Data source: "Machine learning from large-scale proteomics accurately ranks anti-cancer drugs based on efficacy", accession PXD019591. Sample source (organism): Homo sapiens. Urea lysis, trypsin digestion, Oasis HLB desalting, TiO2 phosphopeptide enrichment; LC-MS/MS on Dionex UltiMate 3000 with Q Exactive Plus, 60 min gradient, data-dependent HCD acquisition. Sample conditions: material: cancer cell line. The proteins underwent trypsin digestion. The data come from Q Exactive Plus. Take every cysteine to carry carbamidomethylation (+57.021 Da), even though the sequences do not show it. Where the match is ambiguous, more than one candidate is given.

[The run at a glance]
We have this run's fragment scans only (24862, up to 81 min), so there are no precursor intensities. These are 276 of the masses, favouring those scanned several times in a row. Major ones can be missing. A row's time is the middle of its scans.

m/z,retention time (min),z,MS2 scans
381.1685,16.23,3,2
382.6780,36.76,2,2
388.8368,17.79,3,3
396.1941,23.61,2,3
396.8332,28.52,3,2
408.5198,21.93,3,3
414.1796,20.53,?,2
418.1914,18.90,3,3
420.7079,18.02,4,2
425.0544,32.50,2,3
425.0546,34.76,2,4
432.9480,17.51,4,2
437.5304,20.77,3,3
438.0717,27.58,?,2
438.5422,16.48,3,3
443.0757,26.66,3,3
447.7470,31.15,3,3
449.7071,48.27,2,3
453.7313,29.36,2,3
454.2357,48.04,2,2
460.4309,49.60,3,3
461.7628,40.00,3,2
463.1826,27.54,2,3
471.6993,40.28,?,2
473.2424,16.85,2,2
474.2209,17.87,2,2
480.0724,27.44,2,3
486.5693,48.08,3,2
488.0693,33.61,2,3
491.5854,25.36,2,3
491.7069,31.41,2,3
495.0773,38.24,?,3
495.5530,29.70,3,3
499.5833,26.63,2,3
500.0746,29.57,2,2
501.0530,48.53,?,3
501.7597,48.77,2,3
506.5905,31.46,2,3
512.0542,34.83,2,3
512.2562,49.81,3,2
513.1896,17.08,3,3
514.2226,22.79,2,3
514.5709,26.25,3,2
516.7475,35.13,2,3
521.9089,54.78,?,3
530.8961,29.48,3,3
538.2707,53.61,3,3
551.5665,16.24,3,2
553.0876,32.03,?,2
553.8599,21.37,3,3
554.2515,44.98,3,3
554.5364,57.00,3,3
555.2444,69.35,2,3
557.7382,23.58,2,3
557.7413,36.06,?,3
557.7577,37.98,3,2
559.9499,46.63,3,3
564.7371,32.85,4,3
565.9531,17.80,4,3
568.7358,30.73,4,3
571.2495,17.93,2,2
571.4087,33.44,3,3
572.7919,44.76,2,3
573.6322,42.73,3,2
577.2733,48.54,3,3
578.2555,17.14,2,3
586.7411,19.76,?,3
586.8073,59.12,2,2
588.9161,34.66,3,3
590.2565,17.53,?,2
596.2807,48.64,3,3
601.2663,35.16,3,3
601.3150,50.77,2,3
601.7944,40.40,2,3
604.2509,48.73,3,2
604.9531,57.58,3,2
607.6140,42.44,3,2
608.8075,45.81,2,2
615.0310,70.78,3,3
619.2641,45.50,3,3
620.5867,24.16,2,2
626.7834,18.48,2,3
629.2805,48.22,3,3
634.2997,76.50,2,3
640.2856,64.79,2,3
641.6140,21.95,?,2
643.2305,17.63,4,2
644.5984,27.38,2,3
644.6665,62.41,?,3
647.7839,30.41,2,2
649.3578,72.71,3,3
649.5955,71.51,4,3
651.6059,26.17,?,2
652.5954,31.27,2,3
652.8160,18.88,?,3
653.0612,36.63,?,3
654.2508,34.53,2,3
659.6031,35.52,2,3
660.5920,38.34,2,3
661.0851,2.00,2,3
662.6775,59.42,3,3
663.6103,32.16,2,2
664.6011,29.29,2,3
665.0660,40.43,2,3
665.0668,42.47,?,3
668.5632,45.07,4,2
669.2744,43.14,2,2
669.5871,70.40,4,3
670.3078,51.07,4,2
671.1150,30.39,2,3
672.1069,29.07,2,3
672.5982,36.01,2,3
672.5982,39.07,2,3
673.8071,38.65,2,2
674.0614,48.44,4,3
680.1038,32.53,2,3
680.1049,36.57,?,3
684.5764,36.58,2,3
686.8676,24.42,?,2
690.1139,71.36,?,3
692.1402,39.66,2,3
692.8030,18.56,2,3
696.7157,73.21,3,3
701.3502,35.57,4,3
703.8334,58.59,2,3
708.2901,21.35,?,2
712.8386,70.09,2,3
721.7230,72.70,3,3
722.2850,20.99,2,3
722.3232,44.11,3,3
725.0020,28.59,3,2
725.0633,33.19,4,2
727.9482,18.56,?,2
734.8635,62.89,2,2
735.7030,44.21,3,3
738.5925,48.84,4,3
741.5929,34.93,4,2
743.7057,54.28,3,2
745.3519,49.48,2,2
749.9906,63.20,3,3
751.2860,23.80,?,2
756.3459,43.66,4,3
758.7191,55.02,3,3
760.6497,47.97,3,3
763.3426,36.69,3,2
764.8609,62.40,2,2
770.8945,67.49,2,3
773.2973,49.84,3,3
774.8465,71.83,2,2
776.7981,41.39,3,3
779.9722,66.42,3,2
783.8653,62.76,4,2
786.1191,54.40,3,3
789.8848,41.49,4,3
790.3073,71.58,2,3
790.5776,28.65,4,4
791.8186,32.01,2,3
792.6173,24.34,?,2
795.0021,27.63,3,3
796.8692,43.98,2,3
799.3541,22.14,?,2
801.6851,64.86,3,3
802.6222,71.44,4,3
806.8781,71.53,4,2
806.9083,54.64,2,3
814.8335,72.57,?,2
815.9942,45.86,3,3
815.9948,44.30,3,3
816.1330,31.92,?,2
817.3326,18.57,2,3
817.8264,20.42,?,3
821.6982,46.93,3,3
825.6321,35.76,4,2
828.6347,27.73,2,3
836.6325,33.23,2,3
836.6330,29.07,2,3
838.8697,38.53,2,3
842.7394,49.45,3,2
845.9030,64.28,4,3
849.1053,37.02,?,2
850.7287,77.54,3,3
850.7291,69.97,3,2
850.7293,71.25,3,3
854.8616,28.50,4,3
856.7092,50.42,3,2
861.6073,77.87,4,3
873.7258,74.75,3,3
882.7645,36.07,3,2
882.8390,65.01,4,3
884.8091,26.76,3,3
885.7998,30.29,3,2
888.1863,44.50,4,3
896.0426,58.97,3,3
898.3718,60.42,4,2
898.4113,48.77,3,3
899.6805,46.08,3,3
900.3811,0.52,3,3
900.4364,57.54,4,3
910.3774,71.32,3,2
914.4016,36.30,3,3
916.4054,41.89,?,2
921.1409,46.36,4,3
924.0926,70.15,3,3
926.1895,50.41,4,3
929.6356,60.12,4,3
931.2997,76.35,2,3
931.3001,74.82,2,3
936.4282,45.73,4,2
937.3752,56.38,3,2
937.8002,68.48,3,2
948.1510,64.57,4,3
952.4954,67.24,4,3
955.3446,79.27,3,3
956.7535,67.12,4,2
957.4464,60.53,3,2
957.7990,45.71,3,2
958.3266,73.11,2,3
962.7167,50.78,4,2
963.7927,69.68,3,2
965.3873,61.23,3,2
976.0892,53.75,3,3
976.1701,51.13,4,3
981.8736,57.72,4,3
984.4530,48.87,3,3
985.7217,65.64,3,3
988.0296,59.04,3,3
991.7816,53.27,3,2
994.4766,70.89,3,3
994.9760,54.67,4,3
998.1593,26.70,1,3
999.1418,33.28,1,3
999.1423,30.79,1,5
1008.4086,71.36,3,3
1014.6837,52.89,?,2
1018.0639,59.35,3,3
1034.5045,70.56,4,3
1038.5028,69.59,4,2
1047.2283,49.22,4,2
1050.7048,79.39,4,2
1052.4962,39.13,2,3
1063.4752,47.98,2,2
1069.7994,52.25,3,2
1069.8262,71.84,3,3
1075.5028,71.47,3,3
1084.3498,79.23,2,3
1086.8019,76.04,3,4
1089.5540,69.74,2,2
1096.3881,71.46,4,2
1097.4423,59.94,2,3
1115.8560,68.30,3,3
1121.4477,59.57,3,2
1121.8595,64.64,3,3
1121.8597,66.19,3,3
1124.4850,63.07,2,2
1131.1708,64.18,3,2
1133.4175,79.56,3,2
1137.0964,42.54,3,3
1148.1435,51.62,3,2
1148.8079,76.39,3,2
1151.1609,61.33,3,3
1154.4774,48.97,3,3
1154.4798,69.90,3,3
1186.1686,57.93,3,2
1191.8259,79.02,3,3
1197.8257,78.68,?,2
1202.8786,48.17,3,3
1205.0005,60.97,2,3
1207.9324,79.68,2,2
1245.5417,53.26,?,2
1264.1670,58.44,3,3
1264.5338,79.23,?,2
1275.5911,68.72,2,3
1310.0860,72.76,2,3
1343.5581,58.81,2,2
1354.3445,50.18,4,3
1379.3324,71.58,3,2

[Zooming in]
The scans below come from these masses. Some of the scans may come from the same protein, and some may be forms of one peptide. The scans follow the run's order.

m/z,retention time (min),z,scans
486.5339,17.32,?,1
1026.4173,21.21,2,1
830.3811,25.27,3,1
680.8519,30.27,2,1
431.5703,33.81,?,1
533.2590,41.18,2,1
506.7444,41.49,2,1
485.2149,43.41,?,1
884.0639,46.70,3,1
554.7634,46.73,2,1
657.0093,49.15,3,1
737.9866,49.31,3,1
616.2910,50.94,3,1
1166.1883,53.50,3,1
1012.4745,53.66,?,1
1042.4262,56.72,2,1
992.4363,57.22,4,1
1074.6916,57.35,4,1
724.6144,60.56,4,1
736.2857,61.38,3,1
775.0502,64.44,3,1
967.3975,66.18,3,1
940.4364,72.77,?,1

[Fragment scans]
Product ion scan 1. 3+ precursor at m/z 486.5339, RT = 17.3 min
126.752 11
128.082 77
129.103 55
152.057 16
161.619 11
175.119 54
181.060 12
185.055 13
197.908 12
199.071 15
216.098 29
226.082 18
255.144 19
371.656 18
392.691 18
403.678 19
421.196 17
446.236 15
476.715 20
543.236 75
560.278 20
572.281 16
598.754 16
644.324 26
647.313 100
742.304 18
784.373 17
Leading candidate: NEEDEGHSNSSPR
Assignment confidence: almost certain, 98%
Competing matches: none in contention
Protein: Heterogeneous nuclear ribonucleoprotein D0 (HNRNPD, Q14103)
Annotation:
126.752 11 ?
128.082 77 ?
129.103 55 ?
152.057 16 ?
161.619 11 ?
175.119 54 y1
181.060 12 ?
185.055 13 ?
197.908 12 ?
199.071 15 ?
216.098 29 a2
226.082 18 b2-H2O
255.144 19 y2-NH3
371.656 18 ?
392.691 18 y7²⁺
403.678 19 ?
421.196 17 y8²⁺
446.236 15 y4
476.715 20 y9-H2O²⁺
543.236 75 y10²⁺
560.278 20 y5
572.281 16 ?
598.754 16 y11-H2O²⁺
644.324 26 ?
647.313 100 y6
742.304 18 ?
784.373 17 y7

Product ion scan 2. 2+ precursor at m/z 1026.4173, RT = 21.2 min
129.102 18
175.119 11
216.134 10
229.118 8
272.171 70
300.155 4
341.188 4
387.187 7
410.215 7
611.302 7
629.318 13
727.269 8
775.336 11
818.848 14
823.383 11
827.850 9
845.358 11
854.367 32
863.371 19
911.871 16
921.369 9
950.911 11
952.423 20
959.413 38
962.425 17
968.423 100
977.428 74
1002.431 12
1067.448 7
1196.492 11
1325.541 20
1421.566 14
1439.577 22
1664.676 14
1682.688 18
Leading candidate: IDASKNEEDEGHSNSS[Phospho]PR
Assignment confidence: highly likely, 95%
Competing matches: none in contention
Protein: Heterogeneous nuclear ribonucleoprotein D0 (HNRNPD, Q14103)
Annotation:
129.102 18 ?
175.119 11 y1
216.134 10 int. SK
229.118 8 b2
272.171 70 y2
300.155 4 b3
341.188 4 y3-H3PO4
387.187 7 b4
410.215 7 ?
611.302 7 ?
629.318 13 b6
727.269 8 y6
775.336 11 ?
818.848 14 ?
823.383 11 y8-H3PO4
827.850 9 y15-H3PO4²⁺
845.358 11 ?
854.367 32 ?
863.371 19 y16-H3PO4²⁺
911.871 16 ?
921.369 9 y8
950.911 11 ?
952.423 20 y9-H3PO4
959.413 38 ?
962.425 17 ?
968.423 100 ?
977.428 74 precursor-H3PO4²⁺
1002.431 12 b9
1067.448 7 y10-H3PO4
1196.492 11 y11-H3PO4
1325.541 20 b12
1421.566 14 ?
1439.577 22 y13-H3PO4
1664.676 14 ?
1682.688 18 b16-H3PO4

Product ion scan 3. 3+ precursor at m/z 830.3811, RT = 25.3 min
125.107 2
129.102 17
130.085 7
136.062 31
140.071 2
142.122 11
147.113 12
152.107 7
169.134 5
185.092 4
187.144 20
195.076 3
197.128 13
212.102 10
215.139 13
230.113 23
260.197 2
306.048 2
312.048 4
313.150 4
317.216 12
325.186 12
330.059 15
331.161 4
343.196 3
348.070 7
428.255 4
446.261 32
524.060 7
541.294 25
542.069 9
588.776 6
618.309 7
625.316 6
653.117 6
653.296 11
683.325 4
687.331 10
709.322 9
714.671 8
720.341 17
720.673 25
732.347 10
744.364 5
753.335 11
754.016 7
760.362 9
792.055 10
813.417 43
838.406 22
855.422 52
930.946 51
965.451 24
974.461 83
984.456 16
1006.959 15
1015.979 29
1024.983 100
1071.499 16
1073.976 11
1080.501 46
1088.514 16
Leading candidate: LTQTSGQSTHTHKEPAS[Phospho]GDEGIK
Assignment confidence: almost certain, 99%
Competing matches: none in contention
Protein: Proliferation marker protein Ki-67 (MKI67, P46013)
Annotation:
125.107 2 ?
129.102 17 y1-H2O
130.085 7 y1-NH3
136.062 31 ?
140.071 2 ?
142.122 11 ?
147.113 12 y1
152.107 7 ?
169.134 5 ?
185.092 4 ?
187.144 20 a2
195.076 3 ?
197.128 13 b2-H2O
212.102 10 int. TQ-H2O
215.139 13 b2
230.113 23 int. TQ
260.197 2 y2
306.048 2 ?
312.048 4 ?
313.150 4 int. TQT-H2O
317.216 12 y3
325.186 12 b3-H2O
330.059 15 ?
331.161 4 int. TQT
343.196 3 b3
348.070 7 ?
428.255 4 y4-H2O
446.261 32 y4
524.060 7 ?
541.294 25 ?
542.069 9 ?
588.776 6 ?
618.309 7 y6
625.316 6 y12-H3PO4²⁺
653.117 6 ?
653.296 11 ?
683.325 4 ?
687.331 10 y7-H3PO4
709.322 9 ?
714.671 8 ?
720.341 17 ?
720.673 25 ?
732.347 10 ?
744.364 5 y14-H3PO4²⁺
753.335 11 ?
754.016 7 ?
760.362 9 b14-NH3²⁺
792.055 10 ?
813.417 43 ?
838.406 22 y16-H3PO4²⁺
855.422 52 y9-H3PO4
930.946 51 y18-H3PO4²⁺
965.451 24 ?
974.461 83 y19-H3PO4²⁺
984.456 16 y10-H3PO4
1006.959 15 ?
1015.979 29 ?
1024.983 100 y20-H3PO4²⁺
1071.499 16 ?
1073.976 11 y20²⁺
1080.501 46 ?
1088.514 16 ?

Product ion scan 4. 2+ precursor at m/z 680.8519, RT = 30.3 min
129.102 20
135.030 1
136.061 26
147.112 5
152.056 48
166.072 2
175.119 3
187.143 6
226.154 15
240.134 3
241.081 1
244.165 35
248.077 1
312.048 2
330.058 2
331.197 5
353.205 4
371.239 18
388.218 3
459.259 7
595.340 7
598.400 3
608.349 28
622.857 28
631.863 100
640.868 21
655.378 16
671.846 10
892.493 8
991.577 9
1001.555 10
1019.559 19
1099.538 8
Leading candidate: TIRPAS[Phospho]PVAGSPK
Assignment confidence: almost certain, 99%
Competing matches: none in contention
Protein: Bifunctional coenzyme A synthase (COASY, Q13057)
Annotation:
129.102 20 y1-H2O
135.030 1 ?
136.061 26 ?
147.112 5 y1
152.056 48 ?
166.072 2 ?
175.119 3 ?
187.143 6 a2
226.154 15 y2-H2O
240.134 3 ?
241.081 1 ?
244.165 35 y2
248.077 1 ?
312.048 2 ?
330.058 2 ?
331.197 5 y3
353.205 4 b7-H3PO4²⁺
371.239 18 b3
388.218 3 y4
459.259 7 y5
595.340 7 ?
598.400 3 ?
608.349 28 b6-H3PO4
622.857 28 ?
631.863 100 precursor-H3PO4²⁺
640.868 21 ?
655.378 16 y7
671.846 10 precursor-H2O²⁺
892.493 8 y10-H3PO4
991.577 9 ?
1001.555 10 ?
1019.559 19 b11-H3PO4
1099.538 8 ?

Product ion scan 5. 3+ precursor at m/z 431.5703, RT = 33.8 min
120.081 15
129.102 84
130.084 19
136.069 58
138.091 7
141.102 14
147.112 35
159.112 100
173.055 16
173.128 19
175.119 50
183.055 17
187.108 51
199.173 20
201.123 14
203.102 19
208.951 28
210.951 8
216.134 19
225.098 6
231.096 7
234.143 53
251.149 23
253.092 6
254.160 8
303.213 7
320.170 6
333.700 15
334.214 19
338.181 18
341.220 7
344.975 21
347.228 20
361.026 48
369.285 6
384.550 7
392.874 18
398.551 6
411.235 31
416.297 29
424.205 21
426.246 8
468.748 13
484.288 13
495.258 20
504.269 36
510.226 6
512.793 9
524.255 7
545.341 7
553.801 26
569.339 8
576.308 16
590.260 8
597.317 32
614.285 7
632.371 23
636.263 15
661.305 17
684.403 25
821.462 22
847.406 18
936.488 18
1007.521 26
Leading candidate: VSVADHSLHLSK
Assignment confidence: almost certain, 99%
Competing matches: none in contention
Protein: Peroxiredoxin-4 (PRDX4, Q13162)
Annotation:
120.081 15 ?
129.102 84 y1-H2O
130.084 19 y1-NH3
136.069 58 ?
138.091 7 ?
141.102 14 ?
147.112 35 y1
159.112 100 a2
173.055 16 ?
173.128 19 int. SL-CO
175.119 50 ?
183.055 17 ?
187.108 51 b2
199.173 20 ?
201.123 14 int. SL
203.102 19 ?
208.951 28 ?
210.951 8 ?
216.134 19 y2-H2O
225.098 6 int. HS
231.096 7 ?
234.143 53 y2
251.149 23 int. LH
253.092 6 int. DH
254.160 8 ?
303.213 7 ?
320.170 6 int. HSL-H2O
333.700 15 y6-H2O²⁺
334.214 19 ?
338.181 18 int. HSL
341.220 7 ?
344.975 21 ?
347.228 20 y3
361.026 48 ?
369.285 6 ?
384.550 7 ?
392.874 18 ?
398.551 6 ?
411.235 31 y7²⁺
416.297 29 ?
424.205 21 ?
426.246 8 ?
468.748 13 y8²⁺
484.288 13 y4
495.258 20 y9-H2O²⁺
504.269 36 y9²⁺
510.226 6 ?
512.793 9 ?
524.255 7 ?
545.341 7 ?
553.801 26 y10²⁺
569.339 8 ?
576.308 16 ?
590.260 8 ?
597.317 32 y11²⁺
614.285 7 ?
632.371 23 ?
636.263 15 ?
661.305 17 ?
684.403 25 y6
821.462 22 y7
847.406 18 ?
936.488 18 y8
1007.521 26 y9

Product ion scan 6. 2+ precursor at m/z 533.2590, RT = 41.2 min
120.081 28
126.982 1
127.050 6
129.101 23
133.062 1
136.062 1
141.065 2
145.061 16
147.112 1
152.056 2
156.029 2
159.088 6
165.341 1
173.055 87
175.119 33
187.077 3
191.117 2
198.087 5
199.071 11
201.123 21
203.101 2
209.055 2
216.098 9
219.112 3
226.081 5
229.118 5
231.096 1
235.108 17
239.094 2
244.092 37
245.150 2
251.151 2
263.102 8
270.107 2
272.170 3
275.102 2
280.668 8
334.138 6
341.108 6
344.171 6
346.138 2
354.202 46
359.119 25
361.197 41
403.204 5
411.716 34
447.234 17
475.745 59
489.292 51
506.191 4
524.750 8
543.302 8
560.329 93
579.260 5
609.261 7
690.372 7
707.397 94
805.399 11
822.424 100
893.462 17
Leading candidate: DGADFAKWR
Assignment confidence: almost certain, 99%
Competing matches: none in contention
Protein: Fructose-bisphosphate aldolase A (ALDOA, P04075) (or a close relative)
Annotation:
120.081 28 imm F
126.982 1 ?
127.050 6 ?
129.101 23 ?
133.062 1 ?
136.062 1 ?
141.065 2 ?
145.061 16 a2
147.112 1 ?
152.056 2 ?
156.029 2 ?
159.088 6 ?
165.341 1 ?
173.055 87 b2
175.119 33 y1
187.077 3 ?
191.117 2 int. FA-CO
198.087 5 ?
199.071 11 ?
201.123 21 ?
203.101 2 ?
209.055 2 ?
216.098 9 a3
219.112 3 int. FA
226.081 5 b3-H2O
229.118 5 ?
231.096 1 ?
235.108 17 int. DF-CO
239.094 2 ?
244.092 37 b3
245.150 2 ?
251.151 2 ?
263.102 8 int. DF
270.107 2 ?
272.170 3 ?
275.102 2 ?
280.668 8 y4²⁺
334.138 6 int. ADF
341.108 6 b4-H2O
344.171 6 y2-NH3
346.138 2 ?
354.202 46 y5²⁺
359.119 25 b4
361.197 41 y2
403.204 5 y6-NH3²⁺
411.716 34 y6²⁺
447.234 17 y7²⁺
475.745 59 y8²⁺
489.292 51 y3
506.191 4 b5
524.750 8 precursor-NH3²⁺
543.302 8 y4-NH3
560.329 93 y4
579.260 5 ?
609.261 7 ?
690.372 7 y5-NH3
707.397 94 y5
805.399 11 y6-NH3
822.424 100 y6
893.462 17 y7

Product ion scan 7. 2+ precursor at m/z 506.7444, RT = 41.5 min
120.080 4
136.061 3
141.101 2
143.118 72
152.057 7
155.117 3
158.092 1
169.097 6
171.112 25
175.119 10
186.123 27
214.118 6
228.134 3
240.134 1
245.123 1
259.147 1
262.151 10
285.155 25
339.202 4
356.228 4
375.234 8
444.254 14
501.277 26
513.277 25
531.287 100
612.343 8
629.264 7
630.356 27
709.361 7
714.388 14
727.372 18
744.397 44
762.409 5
Leading candidate: GLNVSS[Phospho]ISR
Assignment confidence: highly likely, 90%
Competing matches: GLNVS[Phospho]SISR, less likely, 10%
Protein: SAP domain-containing ribonucleoprotein (SARNP, P82979)
Annotation (first sequence):
120.080 4 ?
136.061 3 ?
141.101 2 ?
143.118 72 a2
152.057 7 ?
155.117 3 ?
158.092 1 y1-NH3
169.097 6 ?
171.112 25 b2
175.119 10 y1
186.123 27 int. NV-CO
214.118 6 int. NV
228.134 3 int. LN
240.134 1 ?
245.123 1 y2-NH3
259.147 1 ?
262.151 10 y2
285.155 25 b3
339.202 4 ?
356.228 4 ?
375.234 8 y3
444.254 14 y4-H3PO4
501.277 26 ?
513.277 25 ?
531.287 100 y5-H3PO4
612.343 8 ?
629.264 7 y5
630.356 27 y6-H3PO4
709.361 7 ?
714.388 14 ?
727.372 18 ?
744.397 44 y7-H3PO4
762.409 5 ?

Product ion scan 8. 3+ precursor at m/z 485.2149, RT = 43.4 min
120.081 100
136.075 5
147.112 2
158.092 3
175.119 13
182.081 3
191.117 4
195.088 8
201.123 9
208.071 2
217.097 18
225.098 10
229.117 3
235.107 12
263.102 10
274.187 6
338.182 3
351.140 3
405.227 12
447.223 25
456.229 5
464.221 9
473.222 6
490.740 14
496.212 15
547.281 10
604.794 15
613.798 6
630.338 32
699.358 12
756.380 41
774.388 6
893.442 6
Leading candidate: FDLSHGS[Phospho]PQMVR
Assignment confidence: almost certain, 99%
Competing matches: none in contention
Protein: Kinase suppressor of Ras 1 (KSR1, Q8IVT5)
Annotation:
120.081 100 imm F
136.075 5 ?
147.112 2 ?
158.092 3 y1-NH3
175.119 13 y1
182.081 3 ?
191.117 4 ?
195.088 8 int. HG
201.123 9 int. LS
208.071 2 ?
217.097 18 ?
225.098 10 int. SH
229.117 3 int. DL
235.107 12 a2
263.102 10 b2
274.187 6 y2
338.182 3 int. LSH
351.140 3 ?
405.227 12 y3
447.223 25 y8-H3PO4²⁺
456.229 5 int. PQMV
464.221 9 ?
473.222 6 ?
490.740 14 y9-H3PO4²⁺
496.212 15 y8²⁺
547.281 10 y10-H3PO4²⁺
604.794 15 y11-H3PO4²⁺
613.798 6 ?
630.338 32 y5
699.358 12 y6-H3PO4
756.380 41 y7-H3PO4
774.388 6 ?
893.442 6 y8-H3PO4

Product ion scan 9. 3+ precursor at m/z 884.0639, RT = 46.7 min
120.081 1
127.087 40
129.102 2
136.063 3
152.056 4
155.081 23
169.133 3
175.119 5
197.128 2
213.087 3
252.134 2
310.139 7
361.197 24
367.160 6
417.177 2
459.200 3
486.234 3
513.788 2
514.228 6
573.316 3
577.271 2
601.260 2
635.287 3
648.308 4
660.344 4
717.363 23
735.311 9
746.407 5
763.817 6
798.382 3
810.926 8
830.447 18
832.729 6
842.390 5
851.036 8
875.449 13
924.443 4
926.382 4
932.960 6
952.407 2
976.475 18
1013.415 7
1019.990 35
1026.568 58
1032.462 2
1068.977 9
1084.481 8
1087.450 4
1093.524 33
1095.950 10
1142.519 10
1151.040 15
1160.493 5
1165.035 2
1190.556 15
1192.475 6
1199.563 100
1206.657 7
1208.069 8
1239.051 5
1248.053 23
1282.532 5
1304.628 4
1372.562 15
Leading candidate: GPPDFSSDEEREPT[Phospho]PVLGSGAAAAGR
Assignment confidence: almost certain, 99%
Competing matches: none in contention
Protein: Lamina-associated polypeptide 2, isoforms beta/gamma (TMPO, P42167)
Annotation:
120.081 1 imm F
127.087 40 a2
129.102 2 ?
136.063 3 ?
152.056 4 ?
155.081 23 b2
169.133 3 int. PV-CO
175.119 5 y1
197.128 2 int. PV
213.087 3 int. PD
252.134 2 b3
310.139 7 int. PPD
361.197 24 ?
367.160 6 b4
417.177 2 ?
459.200 3 ?
486.234 3 a5
513.788 2 y12²⁺
514.228 6 b5
573.316 3 ?
577.271 2 ?
601.260 2 b6
635.287 3 ?
648.308 4 ?
660.344 4 y8
717.363 23 y9
735.311 9 ?
746.407 5 y16-H3PO4²⁺
763.817 6 b14-H3PO4²⁺
798.382 3 ?
810.926 8 y17-H3PO4²⁺
830.447 18 y10
832.729 6 ?
842.390 5 ?
851.036 8 ?
875.449 13 y18-H3PO4²⁺
924.443 4 y18²⁺
926.382 4 ?
932.960 6 y19-H3PO4²⁺
952.407 2 ?
976.475 18 y20-H3PO4²⁺
1013.415 7 ?
1019.990 35 y21-H3PO4²⁺
1026.568 58 y12
1032.462 2 ?
1068.977 9 y21²⁺
1084.481 8 ?
1087.450 4 ?
1093.524 33 y22-H3PO4²⁺
1095.950 10 ?
1142.519 10 y22²⁺
1151.040 15 y23-H3PO4²⁺
1160.493 5 ?
1165.035 2 ?
1190.556 15 y13-NH3
1192.475 6 ?
1199.563 100 y24-H3PO4²⁺
1206.657 7 y14-H3PO4
1208.069 8 ?
1239.051 5 ?
1248.053 23 ?
1282.532 5 ?
1304.628 4 y14
1372.562 15 ?

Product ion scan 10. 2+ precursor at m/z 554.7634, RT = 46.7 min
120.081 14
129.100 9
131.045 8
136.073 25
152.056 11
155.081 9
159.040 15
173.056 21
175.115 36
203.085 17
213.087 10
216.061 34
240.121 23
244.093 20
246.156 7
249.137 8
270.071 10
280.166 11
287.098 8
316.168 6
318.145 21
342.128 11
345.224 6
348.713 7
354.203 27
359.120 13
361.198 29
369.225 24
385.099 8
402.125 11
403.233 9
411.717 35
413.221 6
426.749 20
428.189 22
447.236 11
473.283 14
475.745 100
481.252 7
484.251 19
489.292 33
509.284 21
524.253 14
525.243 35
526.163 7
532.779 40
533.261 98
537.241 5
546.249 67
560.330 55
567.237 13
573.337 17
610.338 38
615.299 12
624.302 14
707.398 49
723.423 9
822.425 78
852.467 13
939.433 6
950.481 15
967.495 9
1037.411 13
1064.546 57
Compared with scan 6, this peptide measures about 43.01 Da heavier. Recurring here: that scan's y3, y4, y5, y5²⁺, y6, y6²⁺, y7²⁺ and y8²⁺. Shifted by that mass: scan 6's b2 to 216.06, b3 to 287.10, b4 to 402.13.
Leading candidate: [Carbamyl]-DGADFAKWR
Assignment confidence: highly likely, 85%
Competing matches: other, less likely, 15%
Protein: Fructose-bisphosphate aldolase A (ALDOA, P04075) (or a close relative)
Annotation:
120.081 14 imm F
129.100 9 ?
131.045 8 a1
136.073 25 ?
152.056 11 ?
155.081 9 ?
159.040 15 b1
173.056 21 ?
175.115 36 ?
203.085 17 ?
213.087 10 ?
216.061 34 b2
240.121 23 ?
244.093 20 int. GAD
246.156 7 ?
249.137 8 ?
270.071 10 ?
280.166 11 ?
287.098 8 b3
316.168 6 ?
318.145 21 ?
342.128 11 ?
345.224 6 ?
348.713 7 ?
354.203 27 y5²⁺
359.120 13 ?
361.198 29 y2
369.225 24 ?
385.099 8 ?
402.125 11 b4
403.233 9 ?
411.717 35 y6²⁺
413.221 6 ?
426.749 20 ?
428.189 22 ?
447.236 11 y7²⁺
473.283 14 ?
475.745 100 y8²⁺
481.252 7 ?
484.251 19 ?
489.292 33 y3
509.284 21 ?
524.253 14 ?
525.243 35 ?
526.163 7 ?
532.779 40 ?
533.261 98 ?
537.241 5 ?
546.249 67 precursor-NH3²⁺
560.330 55 y4
567.237 13 ?
573.337 17 ?
610.338 38 ?
615.299 12 ?
624.302 14 ?
707.398 49 y5
723.423 9 ?
822.425 78 y6
852.467 13 ?
939.433 6 ?
950.481 15 y8
967.495 9 ?
1037.411 13 ?
1064.546 57 ?

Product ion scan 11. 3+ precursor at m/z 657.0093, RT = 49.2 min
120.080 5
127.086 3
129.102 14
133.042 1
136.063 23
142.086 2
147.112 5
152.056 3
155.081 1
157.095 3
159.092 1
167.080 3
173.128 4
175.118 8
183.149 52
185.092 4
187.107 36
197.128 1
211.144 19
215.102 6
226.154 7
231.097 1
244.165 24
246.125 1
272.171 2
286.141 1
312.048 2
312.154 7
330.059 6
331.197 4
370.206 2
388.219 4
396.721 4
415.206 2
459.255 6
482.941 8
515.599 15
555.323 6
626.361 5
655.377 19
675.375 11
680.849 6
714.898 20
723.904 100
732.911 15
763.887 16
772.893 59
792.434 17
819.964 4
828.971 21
Compared with scan 4, the neutral mass is about 608.32 Da heavier. Shared peaks include that scan's y1, y2, y3, y4, y5 and y7.
Leading candidate: DVPLPSTIRPAS[Phospho]PVAGSPK
Assignment confidence: highly likely, 95%
Competing matches: none in contention
Protein: Bifunctional coenzyme A synthase (COASY, Q13057)
Annotation:
120.080 5 ?
127.086 3 ?
129.102 14 y1-H2O
133.042 1 ?
136.063 23 ?
142.086 2 ?
147.112 5 y1
152.056 3 ?
155.081 1 ?
157.095 3 y3-H2O²⁺
159.092 1 ?
167.080 3 int. PS-H2O
173.128 4 ?
175.118 8 ?
183.149 52 int. PL-CO
185.092 4 int. PS
187.107 36 a2
197.128 1 int. VP
211.144 19 int. PL
215.102 6 b2
226.154 7 y2-H2O
231.097 1 ?
244.165 24 y2
246.125 1 ?
272.171 2 ?
286.141 1 int. PST
312.048 2 ?
312.154 7 b3
330.059 6 ?
331.197 4 y3
370.206 2 y4-H2O
388.219 4 y4
396.721 4 ?
415.206 2 ?
459.255 6 y5
482.941 8 ?
515.599 15 ?
555.323 6 int. PSTIR
626.361 5 ?
655.377 19 y7
675.375 11 y14-H3PO4²⁺
680.849 6 y13²⁺
714.898 20 ?
723.904 100 y15-H3PO4²⁺
732.911 15 ?
763.887 16 y15-H2O²⁺
772.893 59 y15²⁺
792.434 17 ?
819.964 4 ?
828.971 21 y17-H3PO4²⁺

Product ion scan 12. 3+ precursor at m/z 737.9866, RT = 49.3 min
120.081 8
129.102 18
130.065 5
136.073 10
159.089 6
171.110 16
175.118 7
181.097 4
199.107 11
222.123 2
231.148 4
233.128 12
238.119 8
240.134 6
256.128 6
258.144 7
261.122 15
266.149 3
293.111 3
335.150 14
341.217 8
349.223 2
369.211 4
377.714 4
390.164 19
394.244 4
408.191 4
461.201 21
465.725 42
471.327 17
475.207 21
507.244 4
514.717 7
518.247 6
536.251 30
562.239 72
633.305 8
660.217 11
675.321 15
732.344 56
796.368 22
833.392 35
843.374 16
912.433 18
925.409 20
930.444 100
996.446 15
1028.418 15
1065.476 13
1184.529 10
Leading candidate: KEMFPYEASTPTGISAS[Phospho]CR
Assignment confidence: highly likely, 95%
Competing matches: none in contention
Protein: Lamina-associated polypeptide 2, isoforms beta/gamma (TMPO, P42167)
Annotation:
120.081 8 imm F
129.102 18 ?
130.065 5 ?
136.073 10 imm Y
159.089 6 ?
171.110 16 int. GI
175.118 7 y1
181.097 4 int. TP-H2O
199.107 11 int. TP
222.123 2 ?
231.148 4 ?
233.128 12 int. PY-CO
238.119 8 int. PTG-H2O
240.134 6 b2-H2O
256.128 6 int. PTG
258.144 7 b2
261.122 15 int. PY
266.149 3 ?
293.111 3 int. YE
335.150 14 y2
341.217 8 ?
349.223 2 ?
369.211 4 int. PTGI
377.714 4 ?
390.164 19 int. PYE
394.244 4 ?
408.191 4 int. FPY
461.201 21 int. PYEA
465.725 42 y9-H3PO4²⁺
471.327 17 ?
475.207 21 y4-H3PO4
507.244 4 ?
514.717 7 y9²⁺
518.247 6 b4-H2O
536.251 30 b4
562.239 72 y5-H3PO4
633.305 8 b5
660.217 11 y5
675.321 15 y6-H3PO4
732.344 56 y7-H3PO4
796.368 22 b6
833.392 35 y8-H3PO4
843.374 16 ?
912.433 18 ?
925.409 20 b7
930.444 100 y9-H3PO4
996.446 15 b8
1028.418 15 y9
1065.476 13 b9-H2O
1184.529 10 b10

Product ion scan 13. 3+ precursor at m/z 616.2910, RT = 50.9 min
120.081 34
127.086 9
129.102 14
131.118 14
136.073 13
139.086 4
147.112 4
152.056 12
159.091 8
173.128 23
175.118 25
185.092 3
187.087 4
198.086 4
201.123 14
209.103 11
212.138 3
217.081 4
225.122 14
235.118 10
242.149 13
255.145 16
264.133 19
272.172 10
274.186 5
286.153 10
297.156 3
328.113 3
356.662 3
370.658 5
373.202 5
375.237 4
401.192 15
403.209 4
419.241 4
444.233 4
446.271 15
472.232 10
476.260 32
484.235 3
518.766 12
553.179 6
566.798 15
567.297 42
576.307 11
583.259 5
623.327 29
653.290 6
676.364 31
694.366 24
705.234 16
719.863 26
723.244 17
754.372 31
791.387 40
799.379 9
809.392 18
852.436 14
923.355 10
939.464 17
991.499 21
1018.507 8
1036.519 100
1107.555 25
Leading candidate: LQS[Phospho]PPHAPSSAAFGFPR
Assignment confidence: almost certain, 99%
Competing matches: none in contention
Protein: CCAAT/enhancer-binding protein alpha (CEBPA, P49715)
Annotation:
120.081 34 imm F
127.086 9 ?
129.102 14 ?
131.118 14 ?
136.073 13 ?
139.086 4 ?
147.112 4 ?
152.056 12 ?
159.091 8 ?
173.128 23 ?
175.118 25 y1
185.092 3 int. PS
187.087 4 ?
198.086 4 ?
201.123 14 ?
209.103 11 int. HA
212.138 3 ?
217.081 4 ?
225.122 14 b2-NH3
235.118 10 int. PH
242.149 13 b2
255.145 16 y2-NH3
264.133 19 ?
272.172 10 y2
274.186 5 ?
286.153 10 ?
297.156 3 ?
328.113 3 ?
356.662 3 ?
370.658 5 b6²⁺
373.202 5 ?
375.237 4 ?
401.192 15 ?
403.209 4 int. PPHA
419.241 4 y3
444.233 4 ?
446.271 15 ?
472.232 10 ?
476.260 32 y4
484.235 3 ?
518.766 12 y10²⁺
553.179 6 ?
566.798 15 ?
567.297 42 ?
576.307 11 ?
583.259 5 ?
623.327 29 y5
653.290 6 ?
676.364 31 ?
694.366 24 y6
705.234 16 ?
719.863 26 y14²⁺
723.244 17 ?
754.372 31 y15-H3PO4²⁺
791.387 40 ?
799.379 9 ?
809.392 18 ?
852.436 14 y8
923.355 10 ?
939.464 17 y9
991.499 21 ?
1018.507 8 y10-H2O
1036.519 100 y10
1107.555 25 y11

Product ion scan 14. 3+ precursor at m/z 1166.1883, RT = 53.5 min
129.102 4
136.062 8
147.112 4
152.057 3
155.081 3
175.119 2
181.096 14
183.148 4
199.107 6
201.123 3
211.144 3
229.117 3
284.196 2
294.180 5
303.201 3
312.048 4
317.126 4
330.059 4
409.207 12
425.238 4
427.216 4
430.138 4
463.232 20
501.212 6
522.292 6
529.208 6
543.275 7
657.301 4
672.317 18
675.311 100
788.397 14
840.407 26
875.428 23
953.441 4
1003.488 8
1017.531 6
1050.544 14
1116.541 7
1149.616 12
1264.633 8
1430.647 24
Leading candidate: KGEEVEPAPIVDSGTVSDQDS[Phospho]CLQSLPDCGVK
Assignment confidence: about even, 45%
Competing matches: KGEEVEPAPIVDSGTVS[Phospho]DQDSCLQSLPDCGVK, less likely, 25%; KGEEVEPAPIVDS[Phospho]GTVSDQDSCLQSLPDCGVK, less likely, 15%; KGEEVEPAPIVDSGT[Phospho]VSDQDSCLQSLPDCGVK, less likely, 10%
Protein: A-kinase anchor protein 13 (AKAP13, Q12802)
Annotation (first sequence):
129.102 4 y1-H2O
136.062 8 ?
147.112 4 y1
152.057 3 ?
155.081 3 ?
175.119 2 ?
181.096 14 ?
183.148 4 int. PI-CO
199.107 6 ?
201.123 3 int. TV
211.144 3 int. PI
229.117 3 int. EV
284.196 2 ?
294.180 5 ?
303.201 3 y3
312.048 4 ?
317.126 4 int. CGV
330.059 4 ?
409.207 12 ?
425.238 4 int. PIVD
427.216 4 ?
430.138 4 int. PDCG
463.232 20 y4
501.212 6 ?
522.292 6 ?
529.208 6 int. PDCGV
543.275 7 b5
657.301 4 y6-H2O
672.317 18 b6
675.311 100 y6
788.397 14 y7
840.407 26 b8
875.428 23 y8
953.441 4 ?
1003.488 8 y9
1017.531 6 ?
1050.544 14 b10
1116.541 7 ?
1149.616 12 b11
1264.633 8 b12
1430.647 24 ?

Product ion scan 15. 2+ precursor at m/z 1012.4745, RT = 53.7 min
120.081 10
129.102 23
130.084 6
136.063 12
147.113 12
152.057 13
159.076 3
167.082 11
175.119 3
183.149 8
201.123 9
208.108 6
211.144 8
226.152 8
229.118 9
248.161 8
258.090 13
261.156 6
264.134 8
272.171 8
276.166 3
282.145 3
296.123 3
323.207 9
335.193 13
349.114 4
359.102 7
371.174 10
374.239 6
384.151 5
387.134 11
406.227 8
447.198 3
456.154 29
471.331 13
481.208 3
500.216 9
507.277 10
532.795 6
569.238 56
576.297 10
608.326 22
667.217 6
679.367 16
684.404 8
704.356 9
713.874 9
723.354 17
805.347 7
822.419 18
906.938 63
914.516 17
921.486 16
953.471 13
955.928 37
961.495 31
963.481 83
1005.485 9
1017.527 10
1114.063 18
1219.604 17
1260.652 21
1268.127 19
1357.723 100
Leading candidate: IPCES[Phospho]PPLEVVDTTASTK
Assignment confidence: highly likely, 90%
Competing matches: none in contention
Protein: Proliferation marker protein Ki-67 (MKI67, P46013)
Annotation:
120.081 10 ?
129.102 23 y1-H2O
130.084 6 y1-NH3
136.063 12 ?
147.113 12 y1
152.057 13 ?
159.076 3 int. AS
167.082 11 ?
175.119 3 ?
183.149 8 a2
201.123 9 int. EV-CO
208.108 6 ?
211.144 8 b2
226.152 8 ?
229.118 9 int. EV
248.161 8 y2
258.090 13 int. PC
261.156 6 ?
264.134 8 ?
272.171 8 ?
276.166 3 ?
282.145 3 ?
296.123 3 ?
323.207 9 ?
335.193 13 y3
349.114 4 ?
359.102 7 ?
371.174 10 b3
374.239 6 ?
384.151 5 ?
387.134 11 int. PCE
406.227 8 y4
447.198 3 ?
456.154 29 ?
471.331 13 ?
481.208 3 ?
500.216 9 b4
507.277 10 y5
532.795 6 ?
569.238 56 b5-H3PO4
576.297 10 ?
608.326 22 y6
667.217 6 b5
679.367 16 y13²⁺
684.404 8 ?
704.356 9 ?
713.874 9 y14-H3PO4²⁺
723.354 17 y7
805.347 7 ?
822.419 18 y8
906.938 63 y17-H3PO4²⁺
914.516 17 ?
921.486 16 y9
953.471 13 ?
955.928 37 y17²⁺
961.495 31 ?
963.481 83 precursor-H3PO4²⁺
1005.485 9 ?
1017.527 10 ?
1114.063 18 ?
1219.604 17 ?
1260.652 21 ?
1268.127 19 ?
1357.723 100 y13

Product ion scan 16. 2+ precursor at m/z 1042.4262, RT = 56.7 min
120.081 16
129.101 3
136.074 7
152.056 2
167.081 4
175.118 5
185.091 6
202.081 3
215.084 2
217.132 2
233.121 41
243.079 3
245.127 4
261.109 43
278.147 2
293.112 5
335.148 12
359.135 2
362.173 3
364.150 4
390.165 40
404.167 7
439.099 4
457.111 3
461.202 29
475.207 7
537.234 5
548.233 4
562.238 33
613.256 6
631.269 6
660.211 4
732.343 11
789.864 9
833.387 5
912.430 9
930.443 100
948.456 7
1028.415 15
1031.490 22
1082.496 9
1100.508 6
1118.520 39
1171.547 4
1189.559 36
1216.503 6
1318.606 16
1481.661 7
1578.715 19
Relative to scan 12, the neutral mass is about 128.10 Da lighter. Shared peaks include scan 12's y1, y2, y5 and y9.
Leading candidate: EMFPYEASTPTGISAS[Phospho]CR
Assignment confidence: almost certain, 98%
Competing matches: none in contention
Protein: Lamina-associated polypeptide 2, isoforms beta/gamma (TMPO, P42167)
Annotation:
120.081 16 imm F
129.101 3 ?
136.074 7 imm Y
152.056 2 ?
167.081 4 ?
175.118 5 y1
185.091 6 ?
202.081 3 ?
215.084 2 ?
217.132 2 int. FP-CO
233.121 41 ?
243.079 3 b2-H2O
245.127 4 int. FP
261.109 43 ?
278.147 2 ?
293.112 5 int. YE
335.148 12 y2
359.135 2 ?
362.173 3 ?
364.150 4 int. YEA
390.165 40 int. PYE
404.167 7 y3-H3PO4
439.099 4 ?
457.111 3 ?
461.202 29 int. PYEA
475.207 7 y4-H3PO4
537.234 5 int. FPYE
548.233 4 int. PYEAS
562.238 33 y5-H3PO4
613.256 6 ?
631.269 6 ?
660.211 4 y5
732.343 11 y7-H3PO4
789.864 9 y15-H3PO4²⁺
833.387 5 y8-H3PO4
912.430 9 ?
930.443 100 y9-H3PO4
948.456 7 ?
1028.415 15 y9
1031.490 22 y10-H3PO4
1082.496 9 ?
1100.508 6 ?
1118.520 39 y11-H3PO4
1171.547 4 ?
1189.559 36 y12-H3PO4
1216.503 6 y11
1318.606 16 y13-H3PO4
1481.661 7 y14-H3PO4
1578.715 19 y15-H3PO4

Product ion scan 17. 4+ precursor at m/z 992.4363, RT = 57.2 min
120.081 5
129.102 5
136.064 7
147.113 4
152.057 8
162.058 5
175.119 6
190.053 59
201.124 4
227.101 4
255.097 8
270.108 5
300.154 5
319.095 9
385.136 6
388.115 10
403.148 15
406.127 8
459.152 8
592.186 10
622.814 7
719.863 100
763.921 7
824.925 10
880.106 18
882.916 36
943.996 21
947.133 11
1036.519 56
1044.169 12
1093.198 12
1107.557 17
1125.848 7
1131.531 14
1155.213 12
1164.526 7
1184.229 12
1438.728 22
Against scan 13, this peptide measures about 2119.86 Da heavier. Recurring here: scan 13's y1, y10, y11 and y14²⁺.
Leading candidate: [Acetyl]-M[Oxidation]ESADFYEAEPRPPMSSHLQS[Phospho]PPHAPSSAAFGFPR
Assignment confidence: more likely than not, 65%
Competing matches: [Acetyl]-M[Oxidation]ESADFYEAEPRPPMSS[Phospho]HLQSPPHAPSSAAFGFPR, less likely, 10%; [Acetyl]-M[Oxidation]ESADFYEAEPRPPMS[Phospho]SHLQSPPHAPSSAAFGFPR, less likely, 10%; other, less likely, 15%
Protein: CCAAT/enhancer-binding protein alpha (CEBPA, P49715)
Annotation (first sequence):
120.081 5 imm F
129.102 5 ?
136.064 7 ?
147.113 4 ?
152.057 8 ?
162.058 5 a1
175.119 6 y1
190.053 59 b1
201.124 4 ?
227.101 4 int. EP
255.097 8 b2-CH4SO
270.108 5 ?
300.154 5 ?
319.095 9 b2
385.136 6 ?
388.115 10 b3-H2O
403.148 15 int. ESAD
406.127 8 b3
459.152 8 b4-H2O
592.186 10 b5
622.814 7 y12²⁺
719.863 100 y14²⁺
763.921 7 ?
824.925 10 ?
880.106 18 ?
882.916 36 ?
943.996 21 ?
947.133 11 ?
1036.519 56 y10
1044.169 12 ?
1093.198 12 ?
1107.557 17 y11
1125.848 7 y30³⁺
1131.531 14 ?
1155.213 12 ?
1164.526 7 ?
1184.229 12 ?
1438.728 22 y14

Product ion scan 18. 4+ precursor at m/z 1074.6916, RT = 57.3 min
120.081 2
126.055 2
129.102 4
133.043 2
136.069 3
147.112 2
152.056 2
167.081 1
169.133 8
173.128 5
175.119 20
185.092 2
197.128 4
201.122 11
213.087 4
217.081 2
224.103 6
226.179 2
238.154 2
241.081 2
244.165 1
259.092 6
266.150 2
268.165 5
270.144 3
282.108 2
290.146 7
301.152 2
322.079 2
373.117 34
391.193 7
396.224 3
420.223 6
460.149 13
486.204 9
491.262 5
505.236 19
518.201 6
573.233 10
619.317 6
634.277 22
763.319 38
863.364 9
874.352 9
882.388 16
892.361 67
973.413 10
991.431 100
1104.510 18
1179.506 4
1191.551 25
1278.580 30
Leading candidate: LSSSEETESTQCCPGS[Phospho]PVAQTESPCDLSSIVEEENTDR
Assignment confidence: about even, 50%
Competing matches: LSSSEETESTQCCPGSPVAQTES[Phospho]PCDLSSIVEEENTDR, less likely, 30%; LSSSEETESTQCCPGSPVAQT[Phospho]ESPCDLSSIVEEENTDR, less likely, 5%; other, less likely, 15%
Protein: A-kinase anchor protein 13 (AKAP13, Q12802)
Annotation (first sequence):
120.081 2 ?
126.055 2 ?
129.102 4 ?
133.043 2 imm C(cam)
136.069 3 ?
147.112 2 ?
152.056 2 ?
167.081 1 int. SP-H2O
169.133 8 int. PV-CO
173.128 5 a2
175.119 20 y1
185.092 2 int. SP
197.128 4 int. PV
201.122 11 b2
213.087 4 ?
217.081 2 int. SE
224.103 6 ?
226.179 2 ?
238.154 2 ?
241.081 2 int. EE-H2O
244.165 1 ?
259.092 6 int. EE
266.150 2 ?
268.165 5 int. PVA
270.144 3 b3-H2O
282.108 2 ?
290.146 7 y2
301.152 2 int. AQT
322.079 2 int. PGS[Phospho]
373.117 34 int. PCD
391.193 7 y3
396.224 3 int. PVAQ
420.223 6 ?
460.149 13 int. SPCD
486.204 9 int. PCDL
491.262 5 ?
505.236 19 y4
518.201 6 int. PGS[Phospho]PV
573.233 10 int. PCDLS
619.317 6 ?
634.277 22 y5
763.319 38 y6
863.364 9 b8
874.352 9 y7-H2O
882.388 16 y15²⁺
892.361 67 y7
973.413 10 y8-H2O
991.431 100 y8
1104.510 18 y9
1179.506 4 b11
1191.551 25 y10
1278.580 30 y11

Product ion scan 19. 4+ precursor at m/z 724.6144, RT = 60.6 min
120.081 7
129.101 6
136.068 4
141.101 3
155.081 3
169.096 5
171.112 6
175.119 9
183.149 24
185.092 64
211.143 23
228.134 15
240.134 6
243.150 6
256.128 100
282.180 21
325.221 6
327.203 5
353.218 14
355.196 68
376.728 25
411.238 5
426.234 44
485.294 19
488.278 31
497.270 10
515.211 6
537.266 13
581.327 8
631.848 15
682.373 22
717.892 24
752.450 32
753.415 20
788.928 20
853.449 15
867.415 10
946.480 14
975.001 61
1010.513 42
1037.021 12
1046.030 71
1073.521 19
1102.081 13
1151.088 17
Leading candidate: [Acetyl]-AAAVAAPLAAGGEEAAATTSVPGS[Phospho]PGLPGRR
Assignment confidence: almost certain, 99%
Competing matches: none in contention
Protein: Leucine-rich repeat and calponin homology domain-containing protein 4 (LRCH4, O75427)
Annotation:
120.081 7 ?
129.101 6 ?
136.068 4 ?
141.101 3 int. AP-CO
155.081 3 int. PG
169.096 5 int. AP
171.112 6 int. AV
175.119 9 y1
183.149 24 int. PL-CO
185.092 64 b2
211.143 23 int. PL
228.134 15 a3
240.134 6 int. AAP
243.150 6 y4²⁺
256.128 100 b3
282.180 21 int. APL
325.221 6 ?
327.203 5 a4
353.218 14 int. AAPL
355.196 68 b4
376.728 25 y7²⁺
411.238 5 y8-H3PO4²⁺
426.234 44 b5
485.294 19 y4
488.278 31 y10-H3PO4²⁺
497.270 10 b6
515.211 6 ?
537.266 13 y10²⁺
581.327 8 y12-H3PO4²⁺
631.848 15 y13-H3PO4²⁺
682.373 22 y14-H3PO4²⁺
717.892 24 y15-H3PO4²⁺
752.450 32 y7
753.415 20 y16-H3PO4²⁺
788.928 20 y17-H3PO4²⁺
853.449 15 y18-H3PO4²⁺
867.415 10 ?
946.480 14 y20-H3PO4²⁺
975.001 61 y21-H3PO4²⁺
1010.513 42 y22-H3PO4²⁺
1037.021 12 ?
1046.030 71 y23-H3PO4²⁺
1073.521 19 y10
1102.081 13 ?
1151.088 17 y25-H3PO4²⁺

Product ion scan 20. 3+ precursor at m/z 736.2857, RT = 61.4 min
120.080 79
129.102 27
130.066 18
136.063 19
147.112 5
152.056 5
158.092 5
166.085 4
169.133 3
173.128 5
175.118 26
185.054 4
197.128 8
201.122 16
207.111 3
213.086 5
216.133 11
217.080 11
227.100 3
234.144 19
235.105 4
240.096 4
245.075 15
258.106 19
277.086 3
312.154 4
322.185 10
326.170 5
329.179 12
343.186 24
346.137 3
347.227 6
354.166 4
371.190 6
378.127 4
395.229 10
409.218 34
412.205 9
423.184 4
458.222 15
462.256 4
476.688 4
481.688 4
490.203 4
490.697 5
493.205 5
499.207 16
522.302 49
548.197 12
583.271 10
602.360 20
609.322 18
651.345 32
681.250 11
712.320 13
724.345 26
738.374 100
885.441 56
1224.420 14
Leading candidate: RWS[Phospho]GNES[Phospho]TDEFSELSFR
Assignment confidence: about even, 55%
Competing matches: RWS[Phospho]GNEST[Phospho]DEFSELSFR, about even, 45%
Protein: Leucine-rich repeat and calponin homology domain-containing protein 4 (LRCH4, O75427)
Annotation (first sequence):
120.080 79 imm F
129.102 27 ?
130.066 18 ?
136.063 19 ?
147.112 5 ?
152.056 5 ?
158.092 5 y1-NH3
166.085 4 ?
169.133 3 ?
173.128 5 int. LS-CO
175.118 26 y1
185.054 4 ?
197.128 8 ?
201.122 16 int. LS
207.111 3 int. FS-CO
213.086 5 ?
216.133 11 ?
217.080 11 int. TD
227.100 3 ?
234.144 19 ?
235.105 4 int. FS
240.096 4 ?
245.075 15 int. DE
258.106 19 ?
277.086 3 ?
312.154 4 ?
322.185 10 y2
326.170 5 ?
329.179 12 ?
343.186 24 b2
346.137 3 ?
347.227 6 ?
354.166 4 ?
371.190 6 ?
378.127 4 ?
395.229 10 ?
409.218 34 y3
412.205 9 b3-H3PO4
423.184 4 ?
458.222 15 ?
462.256 4 ?
476.688 4 ?
481.688 4 ?
490.203 4 ?
490.697 5 ?
493.205 5 ?
499.207 16 ?
522.302 49 y4
548.197 12 b9-H3PO4²⁺
583.271 10 b5-H3PO4
602.360 20 ?
609.322 18 ?
651.345 32 y5
681.250 11 b5
712.320 13 ?
724.345 26 ?
738.374 100 y6
885.441 56 y7
1224.420 14 b10-H3PO4

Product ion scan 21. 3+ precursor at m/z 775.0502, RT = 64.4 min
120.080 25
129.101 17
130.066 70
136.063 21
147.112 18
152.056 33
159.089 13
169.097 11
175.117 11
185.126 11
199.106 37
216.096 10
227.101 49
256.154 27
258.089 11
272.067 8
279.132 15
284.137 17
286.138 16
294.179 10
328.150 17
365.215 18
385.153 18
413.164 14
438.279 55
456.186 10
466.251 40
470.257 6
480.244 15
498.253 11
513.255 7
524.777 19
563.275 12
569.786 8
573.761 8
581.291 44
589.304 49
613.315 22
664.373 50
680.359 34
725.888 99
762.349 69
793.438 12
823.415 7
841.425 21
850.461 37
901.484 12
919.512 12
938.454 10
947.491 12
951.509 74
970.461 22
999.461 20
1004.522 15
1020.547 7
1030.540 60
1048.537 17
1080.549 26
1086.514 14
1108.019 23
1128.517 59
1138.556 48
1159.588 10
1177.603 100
Leading candidate: VRLS[Phospho]PEPWTPETGLVTDAFK
Assignment confidence: almost certain, 99%
Competing matches: none in contention
Protein: Long-chain-fatty-acid--CoA ligase 4 (ACSL4, O60488)
Annotation:
120.080 25 b2-NH3²⁺
129.101 17 y1-H2O
130.066 70 ?
136.063 21 ?
147.112 18 y1
152.056 33 ?
159.089 13 imm W
169.097 11 ?
175.117 11 ?
185.126 11 ?
199.106 37 int. TP
216.096 10 ?
227.101 49 int. PE
256.154 27 ?
258.089 11 ?
272.067 8 ?
279.132 15 ?
284.137 17 int. PW
286.138 16 ?
294.179 10 y2
328.150 17 int. TPE
365.215 18 y3
385.153 18 ?
413.164 14 ?
438.279 55 b4-H3PO4
456.186 10 ?
466.251 40 ?
470.257 6 ?
480.244 15 y4
498.253 11 int. PETGL
513.255 7 ?
524.777 19 b9-H3PO4²⁺
563.275 12 y5-H2O
569.786 8 ?
573.761 8 b9²⁺
581.291 44 y5
589.304 49 y11²⁺
613.315 22 ?
664.373 50 b6-H3PO4
680.359 34 y6
725.888 99 ?
762.349 69 b6
793.438 12 y7
823.415 7 ?
841.425 21 ?
850.461 37 y8
901.484 12 ?
919.512 12 ?
938.454 10 ?
947.491 12 ?
951.509 74 y9
970.461 22 ?
999.461 20 ?
1004.522 15 ?
1020.547 7 ?
1030.540 60 ?
1048.537 17 ?
1080.549 26 y10
1086.514 14 ?
1108.019 23 ?
1128.517 59 b9-H2O
1138.556 48 ?
1159.588 10 y11-H2O
1177.603 100 y11

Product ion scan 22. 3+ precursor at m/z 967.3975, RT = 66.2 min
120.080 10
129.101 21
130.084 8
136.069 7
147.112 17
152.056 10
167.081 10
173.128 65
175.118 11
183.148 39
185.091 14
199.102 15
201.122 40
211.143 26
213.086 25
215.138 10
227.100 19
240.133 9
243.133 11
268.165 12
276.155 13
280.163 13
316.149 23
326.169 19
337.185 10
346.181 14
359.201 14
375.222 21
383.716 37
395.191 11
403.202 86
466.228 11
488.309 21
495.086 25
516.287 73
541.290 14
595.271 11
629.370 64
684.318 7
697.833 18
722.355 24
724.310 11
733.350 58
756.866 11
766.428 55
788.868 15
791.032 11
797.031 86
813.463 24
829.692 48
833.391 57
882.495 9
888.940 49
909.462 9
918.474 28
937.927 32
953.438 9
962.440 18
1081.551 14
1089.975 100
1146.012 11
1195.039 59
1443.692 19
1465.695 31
Leading candidate: SLDPLGS[Phospho]EEEAEAS[Phospho]EDDSLHLLGGGGR
Assignment confidence: highly likely, 95%
Competing matches: none in contention
Protein: Periodic tryptophan protein 2 homolog (PWP2, Q15269)
Annotation:
120.080 10 ?
129.101 21 ?
130.084 8 ?
136.069 7 ?
147.112 17 ?
152.056 10 ?
167.081 10 ?
173.128 65 a2
175.118 11 y1
183.148 39 int. PL-CO
185.091 14 int. DP-CO
199.102 15 ?
201.122 40 b2
211.143 26 int. PL
213.086 25 int. DP
215.138 10 ?
227.100 19 ?
240.133 9 ?
243.133 11 ?
268.165 12 int. PLG
276.155 13 ?
280.163 13 ?
316.149 23 b3
326.169 19 int. LDP
337.185 10 ?
346.181 14 y4
359.201 14 ?
375.222 21 ?
383.716 37 y8²⁺
395.191 11 b4-H2O
403.202 86 y5
466.228 11 ?
488.309 21 ?
495.086 25 ?
516.287 73 y6
541.290 14 y11²⁺
595.271 11 ?
629.370 64 y7
684.318 7 ?
697.833 18 y14-H3PO4²⁺
722.355 24 ?
724.310 11 ?
733.350 58 y15-H3PO4²⁺
756.866 11 ?
766.428 55 y8
788.868 15 ?
791.032 11 ?
797.031 86 ?
813.463 24 ?
829.692 48 ?
833.391 57 y17-H3PO4²⁺
882.495 9 ?
888.940 49 ?
909.462 9 ?
918.474 28 ?
937.927 32 ?
953.438 9 ?
962.440 18 y19-H3PO4²⁺
1081.551 14 ?
1089.975 100 ?
1146.012 11 ?
1195.039 59 ?
1443.692 19 ?
1465.695 31 y15-H3PO4

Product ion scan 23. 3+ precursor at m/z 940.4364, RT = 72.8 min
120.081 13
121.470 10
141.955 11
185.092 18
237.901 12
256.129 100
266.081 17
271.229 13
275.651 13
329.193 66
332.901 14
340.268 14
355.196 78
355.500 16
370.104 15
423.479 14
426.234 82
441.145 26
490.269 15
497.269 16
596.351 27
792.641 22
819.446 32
Relative to scan 19, the neutral mass is about 76.14 Da lighter. The peaks in common include scan 19's b2, b3, b4, b5 and b6.
Leading candidate: [Acetyl]-AAAVAAPLAAGGEEAAATTS[Phospho]VPGS[Phospho]PGLPGR
Assignment confidence: about even, 60%
Competing matches: [Acetyl]-AAAVAAPLAAGGEEAAATT[Phospho]SVPGS[Phospho]PGLPGR, less likely, 15%; [Acetyl]-AAAVAAPLAAGGEEAAAT[Phospho]TSVPGS[Phospho]PGLPGR, less likely, 15%; other, less likely, 10%
Protein: Leucine-rich repeat and calponin homology domain-containing protein 4 (LRCH4, O75427)
Annotation (first sequence):
120.081 13 ?
121.470 10 ?
141.955 11 ?
185.092 18 b2
237.901 12 ?
256.129 100 b3
266.081 17 ?
271.229 13 ?
275.651 13 ?
329.193 66 y3
332.901 14 ?
340.268 14 ?
355.196 78 b4
355.500 16 ?
370.104 15 ?
423.479 14 ?
426.234 82 b5
441.145 26 ?
490.269 15 ?
497.269 16 b6
596.351 27 y6
792.641 22 ?
819.446 32 y9-H3PO4

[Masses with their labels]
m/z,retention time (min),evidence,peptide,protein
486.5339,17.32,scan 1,NEEDEGHSNSSPR,HNRNPD
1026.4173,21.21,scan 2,IDASKNEEDEGHSNSS[Phospho]PR,HNRNPD
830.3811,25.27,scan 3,LTQTSGQSTHTHKEPAS[Phospho]GDEGIK,MKI67
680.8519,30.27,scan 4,TIRPAS[Phospho]PVAGSPK,COASY
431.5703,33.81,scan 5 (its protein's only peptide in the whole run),VSVADHSLHLSK,PRDX4 (rests on one peptide)
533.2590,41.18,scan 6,DGADFAKWR,ALDOA (or a close relative)
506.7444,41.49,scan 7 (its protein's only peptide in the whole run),GLNVSS[Phospho]ISR (site uncertain),SARNP (rests on one peptide)
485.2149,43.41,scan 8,FDLSHGS[Phospho]PQMVR,KSR1
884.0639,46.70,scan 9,GPPDFSSDEEREPT[Phospho]PVLGSGAAAAGR,TMPO
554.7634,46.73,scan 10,[Carbamyl]-DGADFAKWR,ALDOA (or a close relative)
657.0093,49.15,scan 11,DVPLPSTIRPAS[Phospho]PVAGSPK,COASY
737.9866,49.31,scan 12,KEMFPYEASTPTGISAS[Phospho]CR,TMPO
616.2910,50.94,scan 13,LQS[Phospho]PPHAPSSAAFGFPR,CEBPA
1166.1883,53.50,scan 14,KGEEVEPAPIVDSGTVSDQDS[Phospho]CLQSLPDCGVK (site uncertain),AKAP13
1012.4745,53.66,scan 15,IPCES[Phospho]PPLEVVDTTASTK,MKI67
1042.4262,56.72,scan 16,EMFPYEASTPTGISAS[Phospho]CR,TMPO
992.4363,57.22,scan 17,[Acetyl]-M[Oxidation]ESADFYEAEPRPPMSSHLQS[Phospho]PPHAPSSAAFGFPR (site uncertain),CEBPA
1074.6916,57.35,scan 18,LSSSEETESTQCCPGS[Phospho]PVAQTESPCDLSSIVEEENTDR (site uncertain),AKAP13
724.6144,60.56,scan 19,[Acetyl]-AAAVAAPLAAGGEEAAATTSVPGS[Phospho]PGLPGRR,LRCH4
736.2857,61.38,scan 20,RWS[Phospho]GNES[Phospho]TDEFSELSFR (site uncertain),LRCH4
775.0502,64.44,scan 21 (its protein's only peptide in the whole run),VRLS[Phospho]PEPWTPETGLVTDAFK,ACSL4 (rests on one peptide)
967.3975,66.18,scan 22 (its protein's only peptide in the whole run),SLDPLGS[Phospho]EEEAEAS[Phospho]EDDSLHLLGGGGR,PWP2 (rests on one peptide)
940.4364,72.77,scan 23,[Acetyl]-AAAVAAPLAAGGEEAAATTS[Phospho]VPGS[Phospho]PGLPGR (site uncertain),LRCH4

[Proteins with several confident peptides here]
- Scans 1 and 2: 2 peptides of Heterogeneous nuclear ribonucleoprotein D0 (HNRNPD, Q14103). These scans cover residues 68-85 of its 355 residues.
- Scans 3 and 15: 2 peptides of Proliferation marker protein Ki-67 (MKI67, P46013). These scans cover residues 2622-2644 and 2704-2721 of its 3256 residues.
- Scans 4 and 11: 2 peptides of Bifunctional coenzyme A synthase (COASY, Q13057). These scans cover residues 167-185 of its 564 residues.
- Scans 9, 12 and 16: 3 peptides of Lamina-associated polypeptide 2, isoforms beta/gamma (TMPO, P42167). These scans cover residues 61-86 and 346-364 of its 454 residues.
- Scans 13 and 17: 2 peptides of CCAAT/enhancer-binding protein alpha (CEBPA, P49715). These scans cover residues 1-35 of its 358 residues.
- Scans 14 and 18: 2 peptides of A-kinase anchor protein 13 (AKAP13, Q12802). These scans cover residues 330-367 and 379-410 of its 2813 residues.
- Scans 19, 20 and 23: 3 peptides of Leucine-rich repeat and calponin homology domain-containing protein 4 (LRCH4, O75427). These scans cover residues 2-32 and 311-327 of its 683 residues.